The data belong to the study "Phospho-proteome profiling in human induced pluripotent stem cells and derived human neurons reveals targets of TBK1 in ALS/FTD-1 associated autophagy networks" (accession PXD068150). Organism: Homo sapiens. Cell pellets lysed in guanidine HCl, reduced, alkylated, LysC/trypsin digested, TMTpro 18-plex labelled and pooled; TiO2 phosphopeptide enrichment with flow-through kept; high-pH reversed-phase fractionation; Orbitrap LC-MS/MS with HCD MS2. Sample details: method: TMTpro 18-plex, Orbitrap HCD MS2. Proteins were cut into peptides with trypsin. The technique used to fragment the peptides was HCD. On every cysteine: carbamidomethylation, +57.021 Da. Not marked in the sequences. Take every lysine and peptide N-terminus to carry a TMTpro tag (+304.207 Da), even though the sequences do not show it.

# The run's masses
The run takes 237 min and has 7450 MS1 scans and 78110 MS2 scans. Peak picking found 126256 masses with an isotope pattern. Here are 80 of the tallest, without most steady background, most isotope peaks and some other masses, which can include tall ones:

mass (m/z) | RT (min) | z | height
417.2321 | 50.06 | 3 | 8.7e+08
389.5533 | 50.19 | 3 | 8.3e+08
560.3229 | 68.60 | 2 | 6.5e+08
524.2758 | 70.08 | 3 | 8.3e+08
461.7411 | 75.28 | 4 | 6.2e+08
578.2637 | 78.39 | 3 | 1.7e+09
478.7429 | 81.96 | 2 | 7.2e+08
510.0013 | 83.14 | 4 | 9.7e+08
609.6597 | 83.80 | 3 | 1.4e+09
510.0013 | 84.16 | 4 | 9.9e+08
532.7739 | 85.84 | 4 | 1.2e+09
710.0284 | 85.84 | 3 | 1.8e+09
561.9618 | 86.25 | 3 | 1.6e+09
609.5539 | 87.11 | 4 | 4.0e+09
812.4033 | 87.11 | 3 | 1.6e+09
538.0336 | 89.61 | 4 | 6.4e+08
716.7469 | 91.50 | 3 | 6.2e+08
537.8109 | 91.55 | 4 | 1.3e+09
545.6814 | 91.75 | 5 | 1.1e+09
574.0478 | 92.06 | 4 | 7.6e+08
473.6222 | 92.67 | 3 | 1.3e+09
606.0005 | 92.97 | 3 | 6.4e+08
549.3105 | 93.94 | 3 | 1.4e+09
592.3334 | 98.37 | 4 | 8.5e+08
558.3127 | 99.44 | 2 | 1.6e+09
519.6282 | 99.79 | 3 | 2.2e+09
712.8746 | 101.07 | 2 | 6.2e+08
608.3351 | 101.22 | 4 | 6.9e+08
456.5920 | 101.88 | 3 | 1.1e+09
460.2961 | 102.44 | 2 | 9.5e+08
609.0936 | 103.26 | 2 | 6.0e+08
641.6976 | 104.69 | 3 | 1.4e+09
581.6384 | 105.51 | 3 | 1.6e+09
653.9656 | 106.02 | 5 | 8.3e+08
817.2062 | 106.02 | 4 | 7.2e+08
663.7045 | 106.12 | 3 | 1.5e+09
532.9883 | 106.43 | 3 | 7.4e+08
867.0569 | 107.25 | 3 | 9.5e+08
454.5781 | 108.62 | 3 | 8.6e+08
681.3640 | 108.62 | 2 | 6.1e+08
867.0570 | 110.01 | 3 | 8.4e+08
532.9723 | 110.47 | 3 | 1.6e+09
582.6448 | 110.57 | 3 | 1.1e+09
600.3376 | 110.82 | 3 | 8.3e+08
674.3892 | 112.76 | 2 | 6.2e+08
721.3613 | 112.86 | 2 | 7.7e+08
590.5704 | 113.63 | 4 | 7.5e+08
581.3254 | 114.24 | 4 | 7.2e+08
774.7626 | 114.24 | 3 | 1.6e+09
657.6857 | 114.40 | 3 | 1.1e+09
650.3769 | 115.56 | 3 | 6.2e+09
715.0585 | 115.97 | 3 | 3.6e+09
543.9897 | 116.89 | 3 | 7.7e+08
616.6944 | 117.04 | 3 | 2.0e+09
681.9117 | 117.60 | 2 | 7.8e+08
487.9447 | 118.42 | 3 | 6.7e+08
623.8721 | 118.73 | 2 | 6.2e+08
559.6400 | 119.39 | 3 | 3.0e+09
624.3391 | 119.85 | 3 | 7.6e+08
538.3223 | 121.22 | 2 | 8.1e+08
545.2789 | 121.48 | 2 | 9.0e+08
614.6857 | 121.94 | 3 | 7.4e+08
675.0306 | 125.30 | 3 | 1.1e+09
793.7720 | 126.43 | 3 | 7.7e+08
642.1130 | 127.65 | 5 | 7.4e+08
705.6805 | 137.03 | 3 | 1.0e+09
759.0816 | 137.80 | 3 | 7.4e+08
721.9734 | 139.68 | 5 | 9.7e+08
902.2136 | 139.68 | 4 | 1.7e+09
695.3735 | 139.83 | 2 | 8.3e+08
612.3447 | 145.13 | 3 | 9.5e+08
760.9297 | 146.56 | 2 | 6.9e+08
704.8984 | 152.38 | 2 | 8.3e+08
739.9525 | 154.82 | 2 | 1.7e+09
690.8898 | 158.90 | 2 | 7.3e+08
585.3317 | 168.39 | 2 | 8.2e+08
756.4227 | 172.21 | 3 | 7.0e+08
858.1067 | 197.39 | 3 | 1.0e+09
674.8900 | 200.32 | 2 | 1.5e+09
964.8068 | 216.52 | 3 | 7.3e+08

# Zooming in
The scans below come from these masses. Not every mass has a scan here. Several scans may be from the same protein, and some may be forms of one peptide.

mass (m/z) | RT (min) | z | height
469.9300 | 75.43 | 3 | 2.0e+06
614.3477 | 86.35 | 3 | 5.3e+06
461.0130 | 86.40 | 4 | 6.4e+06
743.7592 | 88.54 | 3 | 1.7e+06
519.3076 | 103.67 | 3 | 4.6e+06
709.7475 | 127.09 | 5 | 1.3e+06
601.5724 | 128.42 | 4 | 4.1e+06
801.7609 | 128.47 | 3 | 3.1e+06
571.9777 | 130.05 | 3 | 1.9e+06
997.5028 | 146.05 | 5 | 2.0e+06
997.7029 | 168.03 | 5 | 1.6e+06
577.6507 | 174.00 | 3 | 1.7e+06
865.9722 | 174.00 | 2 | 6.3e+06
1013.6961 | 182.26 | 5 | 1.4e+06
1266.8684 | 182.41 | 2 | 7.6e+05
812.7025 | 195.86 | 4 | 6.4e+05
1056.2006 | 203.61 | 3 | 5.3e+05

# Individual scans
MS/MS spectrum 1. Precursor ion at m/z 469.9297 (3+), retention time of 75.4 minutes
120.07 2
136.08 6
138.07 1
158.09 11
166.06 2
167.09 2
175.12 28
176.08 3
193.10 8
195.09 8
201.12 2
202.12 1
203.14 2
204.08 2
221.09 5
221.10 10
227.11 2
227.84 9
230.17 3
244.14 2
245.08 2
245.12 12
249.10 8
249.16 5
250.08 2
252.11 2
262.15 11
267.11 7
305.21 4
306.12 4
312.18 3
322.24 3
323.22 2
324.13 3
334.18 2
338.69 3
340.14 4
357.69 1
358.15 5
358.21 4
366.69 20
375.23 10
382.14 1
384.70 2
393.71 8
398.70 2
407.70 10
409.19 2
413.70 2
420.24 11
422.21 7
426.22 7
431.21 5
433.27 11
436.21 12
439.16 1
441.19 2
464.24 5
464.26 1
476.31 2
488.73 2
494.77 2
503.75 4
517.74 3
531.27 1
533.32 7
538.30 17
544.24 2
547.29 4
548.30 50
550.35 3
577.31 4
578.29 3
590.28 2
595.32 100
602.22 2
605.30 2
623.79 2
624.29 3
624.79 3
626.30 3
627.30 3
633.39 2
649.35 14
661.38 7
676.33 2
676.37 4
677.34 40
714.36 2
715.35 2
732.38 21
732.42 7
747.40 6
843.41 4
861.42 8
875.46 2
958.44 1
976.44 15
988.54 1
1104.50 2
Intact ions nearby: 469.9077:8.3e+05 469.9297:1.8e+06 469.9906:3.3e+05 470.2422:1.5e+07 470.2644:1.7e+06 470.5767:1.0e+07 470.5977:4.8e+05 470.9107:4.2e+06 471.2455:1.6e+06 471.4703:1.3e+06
First choice: DLQAHINHR (near certain, 99%)
Assigned peaks:
  175.12 y1
  312.18 y2
  426.22 y3
  676.37 y5
  338.69 y5²⁺
  747.40 y6
  875.46 y7
  988.54 y8
  494.77 y8²⁺
  420.24 b1
  533.32 b2
  661.38 b3
  732.42 b4
  158.09 y1-NH3
  409.19 y3-NH3
  633.39 a3
  464.26 precursor-NH3³⁺
  305.21 intact tag
Likely also present: QDEHGYISR, charge 3, m/z 470.24; its peaks: y2 262.15, y3 375.23, y4 538.30, b2 548.30, y5 595.32, b3 677.34, y6 732.38, y7 861.42, y8 976.44

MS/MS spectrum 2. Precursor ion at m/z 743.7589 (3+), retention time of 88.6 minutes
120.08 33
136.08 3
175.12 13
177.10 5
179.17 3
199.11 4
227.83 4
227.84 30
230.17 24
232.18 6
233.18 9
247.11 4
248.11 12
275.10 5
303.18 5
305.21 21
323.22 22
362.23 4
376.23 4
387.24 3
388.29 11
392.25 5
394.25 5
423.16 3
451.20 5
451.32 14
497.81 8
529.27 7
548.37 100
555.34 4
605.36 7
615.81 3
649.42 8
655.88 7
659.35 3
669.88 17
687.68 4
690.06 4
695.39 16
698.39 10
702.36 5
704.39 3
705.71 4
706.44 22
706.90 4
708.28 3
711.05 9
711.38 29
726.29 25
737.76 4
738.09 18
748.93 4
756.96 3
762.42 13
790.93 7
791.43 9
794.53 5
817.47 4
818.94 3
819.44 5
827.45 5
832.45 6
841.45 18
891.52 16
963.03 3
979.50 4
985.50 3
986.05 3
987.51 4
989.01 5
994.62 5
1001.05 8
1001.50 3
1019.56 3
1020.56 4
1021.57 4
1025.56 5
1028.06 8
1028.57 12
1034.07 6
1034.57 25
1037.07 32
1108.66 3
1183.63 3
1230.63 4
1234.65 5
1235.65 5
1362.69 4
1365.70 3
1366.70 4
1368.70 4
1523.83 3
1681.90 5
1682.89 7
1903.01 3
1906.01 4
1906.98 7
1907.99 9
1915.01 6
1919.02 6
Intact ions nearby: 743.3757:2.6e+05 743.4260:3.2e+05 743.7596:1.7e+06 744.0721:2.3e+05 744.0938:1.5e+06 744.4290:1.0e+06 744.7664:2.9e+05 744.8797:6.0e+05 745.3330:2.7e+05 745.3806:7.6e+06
First choice: GKAENTEGQGTPK (near certain, 99%)
Assigned peaks:
  451.32 y1
  548.37 y2
  649.42 y3
  706.44 y4
  891.52 y6
  1020.56 y7
  1235.65 y9
  362.23 b1
  794.53 b2
  994.62 b4
  497.81 b4²⁺
  1108.66 b5
  605.36 b6²⁺
  669.88 b7²⁺
  698.39 b8²⁺
  1523.83 b9
  762.42 b9²⁺
  790.93 b10²⁺
  1681.90 b11
  841.45 b11²⁺
  817.47 y5-NH3
  832.45 b11-H2O²⁺
  737.76 precursor-H2O³⁺
  738.09 precursor-NH3³⁺
  305.21 intact tag
  791.43 b10²⁺+i
  1021.57 y7+i
  1682.89 b11+i

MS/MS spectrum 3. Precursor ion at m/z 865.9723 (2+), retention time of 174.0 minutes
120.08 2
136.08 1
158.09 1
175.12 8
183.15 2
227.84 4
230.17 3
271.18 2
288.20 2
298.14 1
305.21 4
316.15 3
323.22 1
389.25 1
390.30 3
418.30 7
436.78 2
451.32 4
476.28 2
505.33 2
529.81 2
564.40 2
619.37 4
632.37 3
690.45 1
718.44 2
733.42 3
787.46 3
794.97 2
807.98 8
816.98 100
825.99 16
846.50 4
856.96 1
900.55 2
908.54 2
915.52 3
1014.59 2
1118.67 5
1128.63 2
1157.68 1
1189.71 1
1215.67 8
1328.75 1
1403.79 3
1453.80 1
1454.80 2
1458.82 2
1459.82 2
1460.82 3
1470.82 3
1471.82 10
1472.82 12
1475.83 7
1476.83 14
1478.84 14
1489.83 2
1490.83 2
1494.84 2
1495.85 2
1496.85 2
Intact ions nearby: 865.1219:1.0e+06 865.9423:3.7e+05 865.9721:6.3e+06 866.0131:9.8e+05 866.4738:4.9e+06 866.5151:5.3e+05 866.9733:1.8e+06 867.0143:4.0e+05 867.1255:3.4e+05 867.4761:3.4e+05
First choice: LSNVS[+79.9663]LTGVSTIR (near certain, 99%)
Assigned peaks:
  175.12 y1
  288.20 y2
  389.25 y3
  476.28 y4
  632.37 y6
  733.42 y7
  846.50 y8
  418.30 b1
  505.33 b2
  619.37 b3
  718.44 b4
  158.09 y1-NH3
  271.18 y2-NH3
  915.52 y9-H3PO4
  1014.59 y10-H3PO4
  1128.63 y11-H3PO4
  1215.67 y12-H3PO4
  787.46 b5-H3PO4
  900.55 b6-H3PO4
  1157.68 b9-H3PO4
  390.30 a1
  690.45 a4
  816.98 precursor-H3PO4²⁺
  856.96 precursor-H2O²⁺
  305.21 intact tag

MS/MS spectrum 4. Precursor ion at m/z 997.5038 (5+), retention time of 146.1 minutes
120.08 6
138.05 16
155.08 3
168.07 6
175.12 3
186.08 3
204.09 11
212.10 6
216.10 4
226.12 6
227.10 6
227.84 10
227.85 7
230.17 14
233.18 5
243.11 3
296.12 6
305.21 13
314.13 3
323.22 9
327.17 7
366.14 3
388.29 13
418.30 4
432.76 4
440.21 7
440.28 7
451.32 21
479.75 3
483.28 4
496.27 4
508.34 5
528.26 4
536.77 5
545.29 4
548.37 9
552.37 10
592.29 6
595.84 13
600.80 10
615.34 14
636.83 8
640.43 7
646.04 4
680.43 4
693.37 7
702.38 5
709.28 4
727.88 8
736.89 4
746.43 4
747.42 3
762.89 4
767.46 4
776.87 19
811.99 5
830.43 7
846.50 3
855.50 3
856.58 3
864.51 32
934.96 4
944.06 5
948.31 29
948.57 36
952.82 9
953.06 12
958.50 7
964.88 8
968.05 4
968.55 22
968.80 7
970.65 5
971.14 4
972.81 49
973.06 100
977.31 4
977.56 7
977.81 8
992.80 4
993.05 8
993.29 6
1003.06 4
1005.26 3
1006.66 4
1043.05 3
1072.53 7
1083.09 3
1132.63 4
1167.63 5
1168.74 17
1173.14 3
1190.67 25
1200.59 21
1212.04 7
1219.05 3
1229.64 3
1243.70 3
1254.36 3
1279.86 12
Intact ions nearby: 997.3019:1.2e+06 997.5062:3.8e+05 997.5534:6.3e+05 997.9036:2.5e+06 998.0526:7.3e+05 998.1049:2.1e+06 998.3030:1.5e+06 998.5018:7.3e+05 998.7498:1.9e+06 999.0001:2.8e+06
First choice: FYSQQNQPNLDTQSGPESLLNSQS[+79.9663]PESKPQTPSQTK (very likely, 95%)
Assigned peaks:
  451.32 y1
  552.37 y2
  680.43 y3
  767.46 y4
  864.51 y5
  432.76 y5²⁺
  483.28 y6²⁺
  1190.67 y8
  595.84 y8²⁺
  811.99 y9²⁺
  855.50 y10²⁺
  968.55 y12²⁺
  646.04 y12³⁺
  615.34 b2
  702.38 b3
  830.43 b4
  958.50 b5
  1072.53 b6
  1200.59 b7
  846.50 y5-H2O
  1003.06 y13-H3PO4²⁺
  1043.05 y13-H2O²⁺
  1167.63 y16-H3PO4²⁺
  296.12 internal PES-H2O
  314.13 internal PES
  327.17 internal PQT
  440.21 internal PNLD
  746.43 internal PESK
  120.08 immonium F
  305.21 intact tag

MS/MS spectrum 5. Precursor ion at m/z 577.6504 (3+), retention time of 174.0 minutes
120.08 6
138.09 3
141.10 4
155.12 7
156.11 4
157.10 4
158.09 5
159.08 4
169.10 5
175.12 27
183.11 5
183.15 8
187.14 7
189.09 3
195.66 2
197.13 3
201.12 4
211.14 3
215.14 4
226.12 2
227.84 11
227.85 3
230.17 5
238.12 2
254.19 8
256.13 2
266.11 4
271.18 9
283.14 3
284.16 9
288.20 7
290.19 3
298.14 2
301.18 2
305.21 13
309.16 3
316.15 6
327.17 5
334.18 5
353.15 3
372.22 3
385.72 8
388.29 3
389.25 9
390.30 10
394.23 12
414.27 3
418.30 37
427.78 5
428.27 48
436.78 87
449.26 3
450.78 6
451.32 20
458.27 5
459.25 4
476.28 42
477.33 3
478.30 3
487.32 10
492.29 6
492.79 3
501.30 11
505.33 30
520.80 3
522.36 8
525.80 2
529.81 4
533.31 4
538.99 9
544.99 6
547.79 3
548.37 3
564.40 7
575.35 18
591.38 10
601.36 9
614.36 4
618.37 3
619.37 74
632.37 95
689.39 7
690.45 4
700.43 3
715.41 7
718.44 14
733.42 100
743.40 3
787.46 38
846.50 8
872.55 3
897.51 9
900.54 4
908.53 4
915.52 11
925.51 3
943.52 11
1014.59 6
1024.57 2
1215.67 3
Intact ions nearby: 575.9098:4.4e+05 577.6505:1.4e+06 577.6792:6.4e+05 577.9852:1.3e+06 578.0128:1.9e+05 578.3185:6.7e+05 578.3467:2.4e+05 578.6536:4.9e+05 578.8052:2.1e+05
Same neutral mass as scan 3, in a different charge state and at about the same time. Recurring here: scan 3's b4, y1, y2, y3, y4, y6, y7 and y8.
First choice: LSNVS[+79.9663]LTGVSTIR (near certain, 99%)
Assigned peaks:
  175.12 y1
  288.20 y2
  389.25 y3
  476.28 y4
  575.35 y5
  632.37 y6
  733.42 y7
  846.50 y8
  418.30 b1
  505.33 b2
  619.37 b3
  718.44 b4
  158.09 y1-NH3
  271.18 y2-NH3
  372.22 y3-NH3
  458.27 y4-H2O
  459.25 y4-NH3
  614.36 y6-H2O
  715.41 y7-H2O
  915.52 y9-H3PO4
  1014.59 y10-H3PO4
  1215.67 y12-H3PO4
  487.32 b2-H2O
  601.36 b3-H2O
  700.43 b4-H2O
  787.46 b5-H3PO4
  900.54 b6-H3PO4
  390.30 a1
  477.33 a2
  591.38 a3
  690.45 a4
  544.99 precursor-H3PO4³⁺
  157.10 internal GV
  159.08 internal TG
  187.14 internal LT-CO
  189.09 internal ST
  197.13 internal LT-H2O
  215.14 internal LT
  305.21 intact tag

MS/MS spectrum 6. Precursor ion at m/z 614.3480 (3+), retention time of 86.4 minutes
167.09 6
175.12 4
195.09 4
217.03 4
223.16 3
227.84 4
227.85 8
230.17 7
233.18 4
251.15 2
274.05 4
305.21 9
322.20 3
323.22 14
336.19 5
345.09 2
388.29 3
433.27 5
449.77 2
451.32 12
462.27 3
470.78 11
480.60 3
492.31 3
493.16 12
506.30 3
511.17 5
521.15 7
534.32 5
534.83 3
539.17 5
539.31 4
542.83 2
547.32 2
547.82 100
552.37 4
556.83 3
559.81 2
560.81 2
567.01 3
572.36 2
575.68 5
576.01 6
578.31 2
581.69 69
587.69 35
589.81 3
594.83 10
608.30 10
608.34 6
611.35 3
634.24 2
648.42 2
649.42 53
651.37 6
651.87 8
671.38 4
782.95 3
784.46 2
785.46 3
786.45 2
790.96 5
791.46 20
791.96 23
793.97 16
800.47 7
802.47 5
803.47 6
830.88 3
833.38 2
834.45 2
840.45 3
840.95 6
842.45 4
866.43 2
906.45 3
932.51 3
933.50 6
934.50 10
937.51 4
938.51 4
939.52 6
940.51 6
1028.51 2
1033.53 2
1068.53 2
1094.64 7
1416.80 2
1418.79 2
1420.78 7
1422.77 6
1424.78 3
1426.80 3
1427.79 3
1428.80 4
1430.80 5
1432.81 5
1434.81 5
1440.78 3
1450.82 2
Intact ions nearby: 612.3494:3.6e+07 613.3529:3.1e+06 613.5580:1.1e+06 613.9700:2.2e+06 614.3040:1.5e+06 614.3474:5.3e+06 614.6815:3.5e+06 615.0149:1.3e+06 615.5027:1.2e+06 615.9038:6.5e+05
First choice: QTHLRAT[+79.9663]PTK (near certain, 99%)
Assigned peaks:
  451.32 y1
  552.37 y2
  649.42 y3
  433.27 b1
  534.32 b2
  671.38 b3
  336.19 b3²⁺
  784.46 b4
  470.78 b5²⁺
  506.30 b6²⁺
  462.27 b5-NH3²⁺
  1094.64 b7-H3PO4
  547.82 b7-H3PO4²⁺
  581.69 precursor-H3PO4³⁺
  608.34 precursor-H2O³⁺
  305.21 intact tag

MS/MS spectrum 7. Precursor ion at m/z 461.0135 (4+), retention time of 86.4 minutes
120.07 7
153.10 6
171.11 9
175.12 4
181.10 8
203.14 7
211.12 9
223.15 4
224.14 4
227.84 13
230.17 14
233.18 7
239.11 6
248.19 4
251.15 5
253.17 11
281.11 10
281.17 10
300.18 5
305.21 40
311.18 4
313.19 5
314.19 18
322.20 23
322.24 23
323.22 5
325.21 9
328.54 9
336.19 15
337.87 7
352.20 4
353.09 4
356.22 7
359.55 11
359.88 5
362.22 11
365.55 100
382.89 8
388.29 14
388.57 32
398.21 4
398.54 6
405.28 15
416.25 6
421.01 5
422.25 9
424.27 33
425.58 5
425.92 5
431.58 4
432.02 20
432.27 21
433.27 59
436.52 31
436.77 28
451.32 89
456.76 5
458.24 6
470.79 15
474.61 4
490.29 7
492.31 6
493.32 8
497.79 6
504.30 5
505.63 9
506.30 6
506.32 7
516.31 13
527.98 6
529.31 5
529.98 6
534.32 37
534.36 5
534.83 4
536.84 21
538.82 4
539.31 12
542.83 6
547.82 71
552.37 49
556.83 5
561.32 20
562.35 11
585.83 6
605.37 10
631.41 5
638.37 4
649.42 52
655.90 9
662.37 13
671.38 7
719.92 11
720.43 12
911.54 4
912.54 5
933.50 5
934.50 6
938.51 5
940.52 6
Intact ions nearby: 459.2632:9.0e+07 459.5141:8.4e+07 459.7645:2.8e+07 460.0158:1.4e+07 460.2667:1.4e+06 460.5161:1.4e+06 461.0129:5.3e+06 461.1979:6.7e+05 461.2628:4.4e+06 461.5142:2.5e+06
The same neutral mass as scan 6, at another charge and at about the same time. Shared peaks include scan 6's b2, b3, b3²⁺, b5²⁺, b6²⁺, y1, y2 and y3.
First choice: QTHLRAT[+79.9663]PTK (near certain, 99%)
Assigned peaks:
  451.32 y1
  552.37 y2
  649.42 y3
  325.21 y3²⁺
  585.83 y7²⁺
  433.27 b1
  534.32 b2
  671.38 b3
  336.19 b3²⁺
  470.79 b5²⁺
  314.19 b5³⁺
  506.30 b6²⁺
  337.87 b6³⁺
  398.21 b7³⁺
  534.36 y2-H2O
  631.41 y3-H2O
  536.84 y7-H3PO4²⁺
  605.37 y8-H3PO4²⁺
  655.90 y9-H3PO4²⁺
  516.31 b2-H2O
  497.79 b6-NH3²⁺
  547.82 b7-H3PO4²⁺
  405.28 a1
  506.32 a2
  436.52 precursor-H3PO4⁴⁺
  456.76 precursor-NH3⁴⁺
  211.12 internal TH-CO
  223.15 internal HL-CO
  239.11 internal TH
  251.15 internal HL
  352.20 internal THL
  305.21 intact tag
  436.77 precursor-H3PO4⁴⁺+i

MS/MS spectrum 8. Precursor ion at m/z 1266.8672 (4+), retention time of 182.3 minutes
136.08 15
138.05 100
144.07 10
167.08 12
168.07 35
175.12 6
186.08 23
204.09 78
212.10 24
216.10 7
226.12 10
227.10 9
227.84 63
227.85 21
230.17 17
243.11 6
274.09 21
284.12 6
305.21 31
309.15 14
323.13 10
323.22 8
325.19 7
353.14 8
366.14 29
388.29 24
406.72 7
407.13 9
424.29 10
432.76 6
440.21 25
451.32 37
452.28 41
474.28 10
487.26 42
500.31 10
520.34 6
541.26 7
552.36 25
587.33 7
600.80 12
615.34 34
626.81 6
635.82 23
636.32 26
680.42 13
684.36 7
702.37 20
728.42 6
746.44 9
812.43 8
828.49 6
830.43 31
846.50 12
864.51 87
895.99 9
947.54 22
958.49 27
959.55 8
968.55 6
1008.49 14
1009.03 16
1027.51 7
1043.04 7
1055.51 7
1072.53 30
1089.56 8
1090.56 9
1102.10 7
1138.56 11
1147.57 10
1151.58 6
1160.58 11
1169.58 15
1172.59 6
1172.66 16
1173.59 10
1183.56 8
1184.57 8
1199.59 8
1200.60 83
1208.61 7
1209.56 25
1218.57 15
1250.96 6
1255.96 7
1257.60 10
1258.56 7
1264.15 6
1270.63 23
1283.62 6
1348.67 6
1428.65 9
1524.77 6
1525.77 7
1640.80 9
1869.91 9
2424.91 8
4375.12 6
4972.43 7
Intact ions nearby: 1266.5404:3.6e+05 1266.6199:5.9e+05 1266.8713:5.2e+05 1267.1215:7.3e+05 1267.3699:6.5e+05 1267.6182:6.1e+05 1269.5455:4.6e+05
First choice: FYSQQNQPNLDTQSGPESLLNSQS[+79.9663]PESKPQT[+79.9663]PSQTK picked at isotope +1 (very likely, 95%)
Assigned peaks:
  451.32 y1
  552.36 y2
  680.42 y3
  864.51 y5
  432.76 y5²⁺
  1270.63 y8
  635.82 y8²⁺
  1199.59 y15²⁺
  452.28 b1
  615.34 b2
  702.37 b3
  830.43 b4
  958.49 b5
  1072.53 b6
  1200.60 b7
  1524.77 b10
  846.50 y5-H2O
  947.54 y6-H3PO4
  1027.51 y6-H2O
  474.28 y6-H3PO4²⁺
  1172.66 y8-H3PO4
  626.81 y8-H2O²⁺
  959.55 y12-H3PO4²⁺
  1043.04 y13-H3PO4²⁺
  1264.15 y17-H3PO4²⁺
  684.36 b3-H2O
  812.43 b4-H2O
  1055.51 b6-NH3
  1183.56 b7-NH3
  424.29 a1
  284.12 internal GPE
  325.19 internal PNL
  407.13 internal PQT[+79.9663]
  440.21 internal PNLD
  541.26 internal PNLDT
  746.44 internal PESK
  136.08 immonium Y
  305.21 intact tag
  636.32 y8²⁺+i
  1184.57 b7-NH3+i
  1525.77 b10+i

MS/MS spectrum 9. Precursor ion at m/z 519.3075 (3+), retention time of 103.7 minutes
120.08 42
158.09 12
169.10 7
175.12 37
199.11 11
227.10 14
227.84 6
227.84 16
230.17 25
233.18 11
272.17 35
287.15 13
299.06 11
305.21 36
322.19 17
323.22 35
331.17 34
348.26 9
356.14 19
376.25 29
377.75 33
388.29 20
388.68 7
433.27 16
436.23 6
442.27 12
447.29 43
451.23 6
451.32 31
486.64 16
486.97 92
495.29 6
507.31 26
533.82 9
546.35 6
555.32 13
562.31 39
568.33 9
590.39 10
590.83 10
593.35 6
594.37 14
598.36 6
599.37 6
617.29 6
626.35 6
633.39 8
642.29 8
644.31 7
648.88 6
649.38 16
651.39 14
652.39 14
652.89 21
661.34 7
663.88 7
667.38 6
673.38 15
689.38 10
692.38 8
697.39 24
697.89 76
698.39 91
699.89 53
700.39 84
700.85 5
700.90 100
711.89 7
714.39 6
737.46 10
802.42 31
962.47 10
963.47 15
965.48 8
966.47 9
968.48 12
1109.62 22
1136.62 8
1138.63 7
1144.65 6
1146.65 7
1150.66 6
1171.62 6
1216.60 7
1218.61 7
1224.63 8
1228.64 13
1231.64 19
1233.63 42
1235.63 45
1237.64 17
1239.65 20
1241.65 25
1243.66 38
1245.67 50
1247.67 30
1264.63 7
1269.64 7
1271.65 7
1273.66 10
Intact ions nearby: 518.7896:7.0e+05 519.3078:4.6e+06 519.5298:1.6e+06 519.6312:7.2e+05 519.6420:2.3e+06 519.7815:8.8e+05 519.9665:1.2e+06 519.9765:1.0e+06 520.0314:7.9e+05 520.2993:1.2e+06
First choice: AAPEEFRK (near certain, 99%)
Assigned peaks:
  451.32 y1
  377.75 y3²⁺
  442.27 y4²⁺
  1109.62 y6
  555.32 y6²⁺
  590.83 y7²⁺
  376.25 b1
  447.29 b2
  673.38 b4
  802.42 b5
  590.39 y2-NH3
  737.46 y3-NH3
  348.26 a1
  120.08 immonium F
  305.21 intact tag

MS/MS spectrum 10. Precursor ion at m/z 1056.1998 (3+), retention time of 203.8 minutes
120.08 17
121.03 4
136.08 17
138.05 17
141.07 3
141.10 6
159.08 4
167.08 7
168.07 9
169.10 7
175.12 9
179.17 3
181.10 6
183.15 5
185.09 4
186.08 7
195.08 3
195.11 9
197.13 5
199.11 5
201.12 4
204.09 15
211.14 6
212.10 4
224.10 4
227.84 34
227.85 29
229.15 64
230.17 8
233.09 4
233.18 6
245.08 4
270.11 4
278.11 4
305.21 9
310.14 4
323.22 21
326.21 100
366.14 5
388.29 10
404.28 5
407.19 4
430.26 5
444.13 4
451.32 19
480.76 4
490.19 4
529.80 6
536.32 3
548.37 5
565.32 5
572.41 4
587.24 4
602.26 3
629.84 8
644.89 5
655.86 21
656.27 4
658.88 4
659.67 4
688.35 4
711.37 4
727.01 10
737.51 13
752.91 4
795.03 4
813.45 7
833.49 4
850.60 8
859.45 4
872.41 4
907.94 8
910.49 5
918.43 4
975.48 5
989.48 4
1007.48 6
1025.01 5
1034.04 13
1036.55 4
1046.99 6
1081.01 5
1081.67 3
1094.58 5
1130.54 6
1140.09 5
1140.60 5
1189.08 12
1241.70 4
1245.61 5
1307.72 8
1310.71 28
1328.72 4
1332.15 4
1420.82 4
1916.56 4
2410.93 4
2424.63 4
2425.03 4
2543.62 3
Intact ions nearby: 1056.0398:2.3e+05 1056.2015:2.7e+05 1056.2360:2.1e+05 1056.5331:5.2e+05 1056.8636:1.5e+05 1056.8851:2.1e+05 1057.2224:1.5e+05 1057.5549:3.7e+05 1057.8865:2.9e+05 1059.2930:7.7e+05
First choice: KIACCS[+79.9663]PPPDYNSVVLYSTPPI (near certain, 99%)
Assigned peaks:
  229.15 y2
  326.21 y3
  737.51 b1
  850.60 b2
  1081.67 b4
  1241.70 b5
  907.94 b10²⁺
  989.48 b11²⁺
  1189.08 b15²⁺
  1245.61 b16²⁺
  211.14 y2-H2O
  1310.71 b6-H3PO4
  655.86 b6-H3PO4²⁺
  752.91 b8-H3PO4²⁺
  1081.01 b13-H2O²⁺
  1130.54 b14-H2O²⁺
  1140.09 b15-H3PO4²⁺
  310.14 internal PPD
  407.19 internal PPPD
  490.19 internal PDYN
  587.24 internal PPDYN
  136.08 immonium Y
  305.21 intact tag

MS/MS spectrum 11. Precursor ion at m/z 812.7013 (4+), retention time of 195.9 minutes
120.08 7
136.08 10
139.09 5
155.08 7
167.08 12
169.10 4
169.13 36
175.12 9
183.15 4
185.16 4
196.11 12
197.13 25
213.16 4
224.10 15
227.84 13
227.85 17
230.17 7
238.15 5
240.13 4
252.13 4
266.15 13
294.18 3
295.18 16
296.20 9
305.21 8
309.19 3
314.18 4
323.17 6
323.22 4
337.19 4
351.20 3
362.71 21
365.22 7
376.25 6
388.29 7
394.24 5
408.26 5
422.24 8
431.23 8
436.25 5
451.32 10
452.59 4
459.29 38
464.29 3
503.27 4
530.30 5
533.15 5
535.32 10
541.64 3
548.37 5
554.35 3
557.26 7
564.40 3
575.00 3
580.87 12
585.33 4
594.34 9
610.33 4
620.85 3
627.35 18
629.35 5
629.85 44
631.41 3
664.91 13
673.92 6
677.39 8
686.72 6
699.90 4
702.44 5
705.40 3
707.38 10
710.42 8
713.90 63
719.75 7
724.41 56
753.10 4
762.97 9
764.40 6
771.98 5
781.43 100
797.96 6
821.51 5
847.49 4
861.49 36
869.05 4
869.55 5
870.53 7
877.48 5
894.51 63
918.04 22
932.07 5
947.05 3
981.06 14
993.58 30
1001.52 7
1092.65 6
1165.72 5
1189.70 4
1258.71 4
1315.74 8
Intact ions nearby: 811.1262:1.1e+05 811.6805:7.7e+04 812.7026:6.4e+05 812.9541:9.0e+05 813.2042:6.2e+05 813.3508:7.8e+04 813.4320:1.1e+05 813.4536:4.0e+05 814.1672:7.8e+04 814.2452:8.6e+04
First choice: AT[+79.9663]PTKAPAPVVLGS[+79.9663]PVVLGPPVGQAR (near certain, 99%)
Assigned peaks:
  175.12 y1
  431.23 y4
  530.30 y5
  627.35 y6
  314.18 y6²⁺
  724.41 y7
  362.71 y7²⁺
  781.43 y8
  894.51 y9
  993.58 y10
  1092.65 y11
  1189.70 y12
  376.25 b1
  557.26 b2
  594.34 b5²⁺
  1258.71 b6
  629.85 b6²⁺
  713.90 b8²⁺
  861.49 b11²⁺
  918.04 b12²⁺
  610.33 y6-NH3
  764.40 y8-NH3
  877.48 y9-NH3
  1315.74 y14-H3PO4
  459.29 b2-H3PO4
  585.33 b5-H2O²⁺
  580.87 b6-H3PO4²⁺
  620.85 b6-H2O²⁺
  664.91 b8-H3PO4²⁺
  762.97 b10-H3PO4²⁺
  869.05 b12-H3PO4²⁺
  981.06 b14-H3PO4²⁺
  155.08 internal GP
  169.10 internal AP
  169.13 internal PV-CO
  185.16 internal VL-CO
  197.13 internal PV
  213.16 internal VL
  240.13 internal APA
  252.13 internal GPP
  266.15 internal PAP
  294.18 internal PPV
  296.20 internal PVV
  337.19 internal APAP
  351.20 internal GPPV
  365.22 internal PAPV
  464.29 internal PAPVV
  631.41 internal PTK
  702.44 internal PTKA
  870.53 internal PTKAPA
  305.21 intact tag
  869.55 b12-H3PO4²⁺+i

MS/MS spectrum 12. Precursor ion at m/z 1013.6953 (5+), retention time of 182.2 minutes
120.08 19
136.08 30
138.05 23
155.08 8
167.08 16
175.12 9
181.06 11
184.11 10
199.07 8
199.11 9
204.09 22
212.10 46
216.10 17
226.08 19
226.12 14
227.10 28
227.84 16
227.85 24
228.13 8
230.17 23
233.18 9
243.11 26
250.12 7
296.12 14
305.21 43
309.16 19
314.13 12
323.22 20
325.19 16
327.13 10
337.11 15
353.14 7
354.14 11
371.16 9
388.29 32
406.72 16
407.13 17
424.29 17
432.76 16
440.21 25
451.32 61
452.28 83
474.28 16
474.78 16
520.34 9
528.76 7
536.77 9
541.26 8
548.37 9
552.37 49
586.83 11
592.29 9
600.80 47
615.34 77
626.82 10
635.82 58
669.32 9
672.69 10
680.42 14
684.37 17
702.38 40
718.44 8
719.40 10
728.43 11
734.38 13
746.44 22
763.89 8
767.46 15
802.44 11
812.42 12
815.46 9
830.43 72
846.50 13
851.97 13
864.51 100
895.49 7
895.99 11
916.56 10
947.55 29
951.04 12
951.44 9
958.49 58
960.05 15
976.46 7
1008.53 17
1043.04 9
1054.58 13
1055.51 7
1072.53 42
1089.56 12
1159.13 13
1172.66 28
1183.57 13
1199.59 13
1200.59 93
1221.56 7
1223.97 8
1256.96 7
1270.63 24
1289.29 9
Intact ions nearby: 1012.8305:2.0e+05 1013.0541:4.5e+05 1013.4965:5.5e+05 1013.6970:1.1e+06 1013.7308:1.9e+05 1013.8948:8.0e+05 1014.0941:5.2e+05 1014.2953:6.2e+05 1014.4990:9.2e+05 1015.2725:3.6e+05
First choice: FYSQQNQPNLDTQSGPESLLNSQS[+79.9663]PESKPQT[+79.9663]PSQTK picked at isotope +1 (very likely, 85%); something else (long shot, 15%)
Assigned peaks:
  451.32 y1
  552.37 y2
  680.42 y3
  767.46 y4
  864.51 y5
  432.76 y5²⁺
  1270.63 y8
  635.82 y8²⁺
  851.97 y9²⁺
  895.49 y10²⁺
  1008.53 y12²⁺
  672.69 y12³⁺
  452.28 b1
  615.34 b2
  702.38 b3
  830.43 b4
  958.49 b5
  1072.53 b6
  1200.59 b7
  846.50 y5-H2O
  947.55 y6-H3PO4
  474.28 y6-H3PO4²⁺
  1172.66 y8-H3PO4
  586.83 y8-H3PO4²⁺
  626.82 y8-H2O²⁺
  1043.04 y13-H3PO4²⁺
  684.37 b3-H2O
  812.42 b4-H2O
  1055.51 b6-NH3
  1183.57 b7-NH3
  424.29 a1
  802.44 a4
  155.08 internal GP
  184.11 internal PN-CO
  199.11 internal PE-CO
  212.10 internal PN
  216.10 internal SQ
  226.12 internal QP
  227.10 internal PE
  228.13 internal NL
  243.11 internal QN
  296.12 internal PES-H2O
  314.13 internal PES
  325.19 internal PNL
  371.16 internal SGPE
  407.13 internal PQT[+79.9663]
  440.21 internal PNLD
  520.34 internal SK
  541.26 internal PNLDT
  669.32 internal PNLDTQ
  746.44 internal PESK
  120.08 immonium F
  136.08 immonium Y
  305.21 intact tag
  474.78 y6-H3PO4²⁺+i
  895.99 y10²⁺+i

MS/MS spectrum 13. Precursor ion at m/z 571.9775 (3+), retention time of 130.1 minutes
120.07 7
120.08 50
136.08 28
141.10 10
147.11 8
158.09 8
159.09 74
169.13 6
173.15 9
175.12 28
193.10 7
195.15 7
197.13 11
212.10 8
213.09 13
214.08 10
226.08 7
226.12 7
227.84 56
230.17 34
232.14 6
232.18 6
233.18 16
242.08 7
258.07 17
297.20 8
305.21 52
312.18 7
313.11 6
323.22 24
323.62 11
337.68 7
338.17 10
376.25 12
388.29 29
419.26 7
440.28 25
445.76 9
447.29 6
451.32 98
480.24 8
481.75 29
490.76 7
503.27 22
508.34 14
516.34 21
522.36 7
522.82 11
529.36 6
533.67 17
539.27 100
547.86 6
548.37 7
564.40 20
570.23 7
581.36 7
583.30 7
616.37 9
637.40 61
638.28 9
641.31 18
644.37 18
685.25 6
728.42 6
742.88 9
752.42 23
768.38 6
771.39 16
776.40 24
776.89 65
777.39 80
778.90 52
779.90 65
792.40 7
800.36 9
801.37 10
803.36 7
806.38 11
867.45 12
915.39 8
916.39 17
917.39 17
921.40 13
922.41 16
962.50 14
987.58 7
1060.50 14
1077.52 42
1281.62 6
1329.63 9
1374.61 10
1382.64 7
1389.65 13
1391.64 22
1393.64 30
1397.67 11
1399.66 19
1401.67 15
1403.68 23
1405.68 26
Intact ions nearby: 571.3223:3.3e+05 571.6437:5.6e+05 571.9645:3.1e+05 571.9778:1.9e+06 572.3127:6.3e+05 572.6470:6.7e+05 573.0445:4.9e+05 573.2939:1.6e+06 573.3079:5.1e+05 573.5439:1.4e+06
First choice: AREWDDWK (near certain, 99%)
Assigned peaks:
  451.32 y1
  637.40 y2
  752.42 y3
  867.45 y4
  376.25 b1
  962.50 b5
  481.75 b5²⁺
  1077.52 b6
  539.27 b6²⁺
  644.37 b3-NH3
  1060.50 b6-NH3
  159.09 immonium W
  305.21 intact tag

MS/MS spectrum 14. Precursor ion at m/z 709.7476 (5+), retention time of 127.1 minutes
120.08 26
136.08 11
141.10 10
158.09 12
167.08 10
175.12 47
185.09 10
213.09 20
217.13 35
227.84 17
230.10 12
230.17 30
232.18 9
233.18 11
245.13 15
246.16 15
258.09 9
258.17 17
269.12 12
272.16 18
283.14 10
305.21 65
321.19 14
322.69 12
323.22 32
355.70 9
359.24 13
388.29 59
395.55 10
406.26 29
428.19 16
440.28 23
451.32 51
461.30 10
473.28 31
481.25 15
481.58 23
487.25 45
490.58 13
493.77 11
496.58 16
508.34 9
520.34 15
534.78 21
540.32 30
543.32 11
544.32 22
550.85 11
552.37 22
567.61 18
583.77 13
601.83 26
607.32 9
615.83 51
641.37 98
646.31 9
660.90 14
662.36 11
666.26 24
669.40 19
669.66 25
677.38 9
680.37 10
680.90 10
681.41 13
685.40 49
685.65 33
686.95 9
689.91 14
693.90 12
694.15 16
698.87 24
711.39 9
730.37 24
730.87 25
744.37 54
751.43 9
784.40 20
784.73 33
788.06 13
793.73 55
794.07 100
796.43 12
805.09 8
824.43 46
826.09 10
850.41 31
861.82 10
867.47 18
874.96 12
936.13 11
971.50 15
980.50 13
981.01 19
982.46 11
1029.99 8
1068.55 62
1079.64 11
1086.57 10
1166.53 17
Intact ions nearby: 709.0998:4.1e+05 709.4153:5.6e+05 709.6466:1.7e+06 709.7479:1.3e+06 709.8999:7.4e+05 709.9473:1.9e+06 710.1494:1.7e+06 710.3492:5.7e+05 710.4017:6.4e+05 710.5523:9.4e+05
First choice: THTGERPFPCPDCSKPFNS[+79.9663]PANLAR (near certain, 99%)
Assigned peaks:
  175.12 y1
  246.16 y2
  359.24 y3
  473.28 y4
  544.32 y5
  641.37 y6
  321.19 y6²⁺
  1166.53 y10
  583.77 y10²⁺
  406.26 b1
  543.32 b2
  272.16 b2²⁺
  322.69 b3²⁺
  493.77 b6²⁺
  615.83 b8²⁺
  744.37 b10²⁺
  496.58 b10³⁺
  850.41 b12²⁺
  793.73 b15³⁺
  158.09 y1-NH3
  355.70 y7-H3PO4²⁺
  824.43 y8-H3PO4
  971.50 y9-H3PO4
  1068.55 y10-H3PO4
  534.78 y10-H3PO4²⁺
  980.50 y15-H3PO4²⁺
  607.32 b8-NH3²⁺
  283.14 internal PAN
  662.36 internal CSK-H2O
  680.37 internal CSK
  120.08 immonium F
  305.21 intact tag
  794.07 b15³⁺+i
  981.01 y15-H3PO4²⁺+i

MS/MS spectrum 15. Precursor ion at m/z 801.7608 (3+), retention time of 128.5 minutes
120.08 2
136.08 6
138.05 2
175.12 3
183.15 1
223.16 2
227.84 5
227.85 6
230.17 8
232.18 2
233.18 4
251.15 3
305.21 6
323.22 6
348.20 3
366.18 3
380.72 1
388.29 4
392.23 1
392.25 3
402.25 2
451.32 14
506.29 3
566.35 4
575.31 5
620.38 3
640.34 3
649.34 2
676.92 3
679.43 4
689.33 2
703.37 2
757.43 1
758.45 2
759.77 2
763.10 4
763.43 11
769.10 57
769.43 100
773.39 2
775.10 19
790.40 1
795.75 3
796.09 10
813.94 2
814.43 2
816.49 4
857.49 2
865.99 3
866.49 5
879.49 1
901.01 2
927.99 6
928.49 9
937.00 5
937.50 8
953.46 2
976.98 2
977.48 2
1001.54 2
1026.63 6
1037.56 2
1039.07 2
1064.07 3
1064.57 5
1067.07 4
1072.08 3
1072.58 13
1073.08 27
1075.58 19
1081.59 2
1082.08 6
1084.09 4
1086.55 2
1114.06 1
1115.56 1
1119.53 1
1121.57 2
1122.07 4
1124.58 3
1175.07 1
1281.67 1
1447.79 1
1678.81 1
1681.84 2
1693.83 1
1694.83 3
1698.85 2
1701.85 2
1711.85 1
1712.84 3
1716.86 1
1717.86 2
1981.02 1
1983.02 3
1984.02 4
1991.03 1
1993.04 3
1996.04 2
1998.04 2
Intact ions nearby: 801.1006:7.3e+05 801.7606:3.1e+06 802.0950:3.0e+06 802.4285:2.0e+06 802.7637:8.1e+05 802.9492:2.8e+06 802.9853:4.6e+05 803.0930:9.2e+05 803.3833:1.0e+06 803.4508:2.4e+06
First choice: SNS[+79.9663]QSYIGRPIHLDK (very likely, 95%)
Assigned peaks:
  451.32 y1
  566.35 y2
  679.43 y3
  816.49 y4
  1026.63 y6
  620.38 y8²⁺
  676.92 y9²⁺
  758.45 y10²⁺
  865.99 y12²⁺
  392.25 b1
  506.29 b2
  689.33 b9²⁺
  976.98 b14²⁺
  857.49 y12-NH3²⁺
  575.31 b3-H3PO4
  703.37 b4-H3PO4
  790.40 b5-H3PO4
  953.46 b6-H3PO4
  640.34 b9-H3PO4²⁺
  813.94 b12-H3PO4²⁺
  927.99 b14-H3PO4²⁺
  769.10 precursor-H3PO4³⁺
  795.75 precursor-H2O³⁺
  796.09 precursor-NH3³⁺
  348.20 internal PIH
  366.18 internal HLD
  136.08 immonium Y
  305.21 intact tag
  769.43 precursor-H3PO4³⁺+i
  814.43 b12-H3PO4²⁺+i
  866.49 y12²⁺+i
  928.49 b14-H3PO4²⁺+i
  977.48 b14²⁺+i

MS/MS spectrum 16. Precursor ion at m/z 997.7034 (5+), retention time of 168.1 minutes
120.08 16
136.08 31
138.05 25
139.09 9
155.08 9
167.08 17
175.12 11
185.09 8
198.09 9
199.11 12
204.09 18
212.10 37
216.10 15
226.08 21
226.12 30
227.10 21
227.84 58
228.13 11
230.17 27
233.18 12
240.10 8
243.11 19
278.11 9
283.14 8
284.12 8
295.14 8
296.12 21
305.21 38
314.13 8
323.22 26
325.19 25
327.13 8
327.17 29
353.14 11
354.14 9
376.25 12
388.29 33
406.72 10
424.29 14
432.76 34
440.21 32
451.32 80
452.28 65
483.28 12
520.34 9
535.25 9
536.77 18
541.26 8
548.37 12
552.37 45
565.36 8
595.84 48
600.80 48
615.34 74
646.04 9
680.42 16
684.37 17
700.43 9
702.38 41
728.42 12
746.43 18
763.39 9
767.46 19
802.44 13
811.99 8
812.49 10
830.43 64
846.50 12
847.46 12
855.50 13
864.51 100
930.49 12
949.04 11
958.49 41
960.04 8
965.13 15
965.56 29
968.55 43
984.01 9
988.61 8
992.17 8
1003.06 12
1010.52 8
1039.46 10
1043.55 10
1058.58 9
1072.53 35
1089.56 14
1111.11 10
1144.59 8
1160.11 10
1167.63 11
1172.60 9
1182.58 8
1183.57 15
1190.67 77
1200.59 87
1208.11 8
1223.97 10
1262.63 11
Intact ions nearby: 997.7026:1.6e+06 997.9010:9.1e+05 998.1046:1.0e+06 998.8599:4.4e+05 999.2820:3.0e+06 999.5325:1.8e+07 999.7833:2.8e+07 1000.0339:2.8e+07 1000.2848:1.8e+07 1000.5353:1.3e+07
First choice: FYSQQNQPNLDTQSGPESLLNSQS[+79.9663]PESKPQTPSQTK picked at isotope +1 (very likely, 85%); FYSQQNQPNLDTQSGPESLLNS[+79.9663]QSPESKPQTPSQTK picked at isotope +1 (long shot, 5%)
Localization is not certain.
Assigned peaks, assuming the first:
  451.32 y1
  552.37 y2
  680.42 y3
  767.46 y4
  864.51 y5
  432.76 y5²⁺
  965.56 y6
  483.28 y6²⁺
  1190.67 y8
  595.84 y8²⁺
  811.99 y9²⁺
  855.50 y10²⁺
  968.55 y12²⁺
  646.04 y12³⁺
  452.28 b1
  615.34 b2
  702.38 b3
  830.43 b4
  958.49 b5
  1072.53 b6
  1200.59 b7
  846.50 y5-H2O
  960.04 y12-NH3²⁺
  1003.06 y13-H3PO4²⁺
  1167.63 y16-H3PO4²⁺
  1208.11 y16-NH3²⁺
  684.37 b3-H2O
  1182.58 b7-H2O
  1183.57 b7-NH3
  424.29 a1
  802.44 a4
  930.49 a5
  1172.60 a7
  155.08 internal GP
  167.08 internal PS-H2O
  185.09 internal PS
  198.09 internal SQ-H2O
  199.11 internal TP
  212.10 internal PN
  216.10 internal SQ
  226.12 internal QP
  227.10 internal PE
  228.13 internal NL
  243.11 internal QN
  284.12 internal GPE
  296.12 internal PES-H2O
  314.13 internal PES
  325.19 internal PNL
  327.17 internal PQT
  440.21 internal PNLD
  520.34 internal SK
  541.26 internal PNLDT
  746.43 internal PESK
  120.08 immonium F
  136.08 immonium Y
  305.21 intact tag
  812.49 y9²⁺+i

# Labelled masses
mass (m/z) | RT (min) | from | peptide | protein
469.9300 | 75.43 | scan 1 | DLQAHINHR | CBLL1
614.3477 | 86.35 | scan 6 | QTHLRAT[+79.9663]PTK | ZNF574
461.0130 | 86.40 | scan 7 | QTHLRAT[+79.9663]PTK | ZNF574
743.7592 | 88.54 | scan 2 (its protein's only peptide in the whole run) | GKAENTEGQGTPK | DNAJC17 (rests on one peptide)
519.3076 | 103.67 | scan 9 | AAPEEFRK | IGBP1
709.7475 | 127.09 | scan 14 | THTGERPFPCPDCSKPFNS[+79.9663]PANLAR | ZNF574
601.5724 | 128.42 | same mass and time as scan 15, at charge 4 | SNS[+79.9663]QSYIGRPIHLDK | PRKD1
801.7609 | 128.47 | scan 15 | SNS[+79.9663]QSYIGRPIHLDK | PRKD1
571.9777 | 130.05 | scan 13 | AREWDDWK | IGBP1 (or a close relative)
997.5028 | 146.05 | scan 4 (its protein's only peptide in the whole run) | FYSQQNQPNLDTQSGPESLLNSQS[+79.9663]PESKPQTPSQTK | ZMYM3 (rests on one peptide)
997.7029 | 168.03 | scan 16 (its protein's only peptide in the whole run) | FYSQQNQPNLDTQSGPESLLNSQS[+79.9663]PESKPQTPSQTK picked at isotope +1 (site uncertain) | ZMYM3 (rests on one peptide)
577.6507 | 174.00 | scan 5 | LSNVS[+79.9663]LTGVSTIR | PRKD1
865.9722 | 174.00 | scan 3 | LSNVS[+79.9663]LTGVSTIR | PRKD1
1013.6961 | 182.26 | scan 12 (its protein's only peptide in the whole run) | FYSQQNQPNLDTQSGPESLLNSQS[+79.9663]PESKPQT[+79.9663]PSQTK picked at isotope +1 | ZMYM3 (rests on one peptide)
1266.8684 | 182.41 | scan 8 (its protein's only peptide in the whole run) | FYSQQNQPNLDTQSGPESLLNSQS[+79.9663]PESKPQT[+79.9663]PSQTK picked at isotope +1 | ZMYM3 (rests on one peptide)
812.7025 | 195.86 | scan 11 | AT[+79.9663]PTKAPAPVVLGS[+79.9663]PVVLGPPVGQAR | ZNF574
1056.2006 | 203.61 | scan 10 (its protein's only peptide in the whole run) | KIACCS[+79.9663]PPPDYNSVVLYSTPPI | FLT1 (rests on one peptide)

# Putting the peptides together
- Scans 3, 5 and 15: 2 peptides of Serine/threonine-protein kinase D1 (PRKD1, Q15139). These scans cover residues 204-216 and 247-261 of its 912 residues.
- Scans 6, 7, 11 and 14: 3 peptides of Zinc finger protein 574 (ZNF574, Q6ZN55). These scans cover residues 146-176 and 516-540 of its 896 residues.
- Scans 9 and 13: 2 peptides of Immunoglobulin-binding protein 1 (IGBP1, P78318). These scans cover residues 288-295 and 318-325 of its 339 residues. 1 of the peptides could also come from a close relative.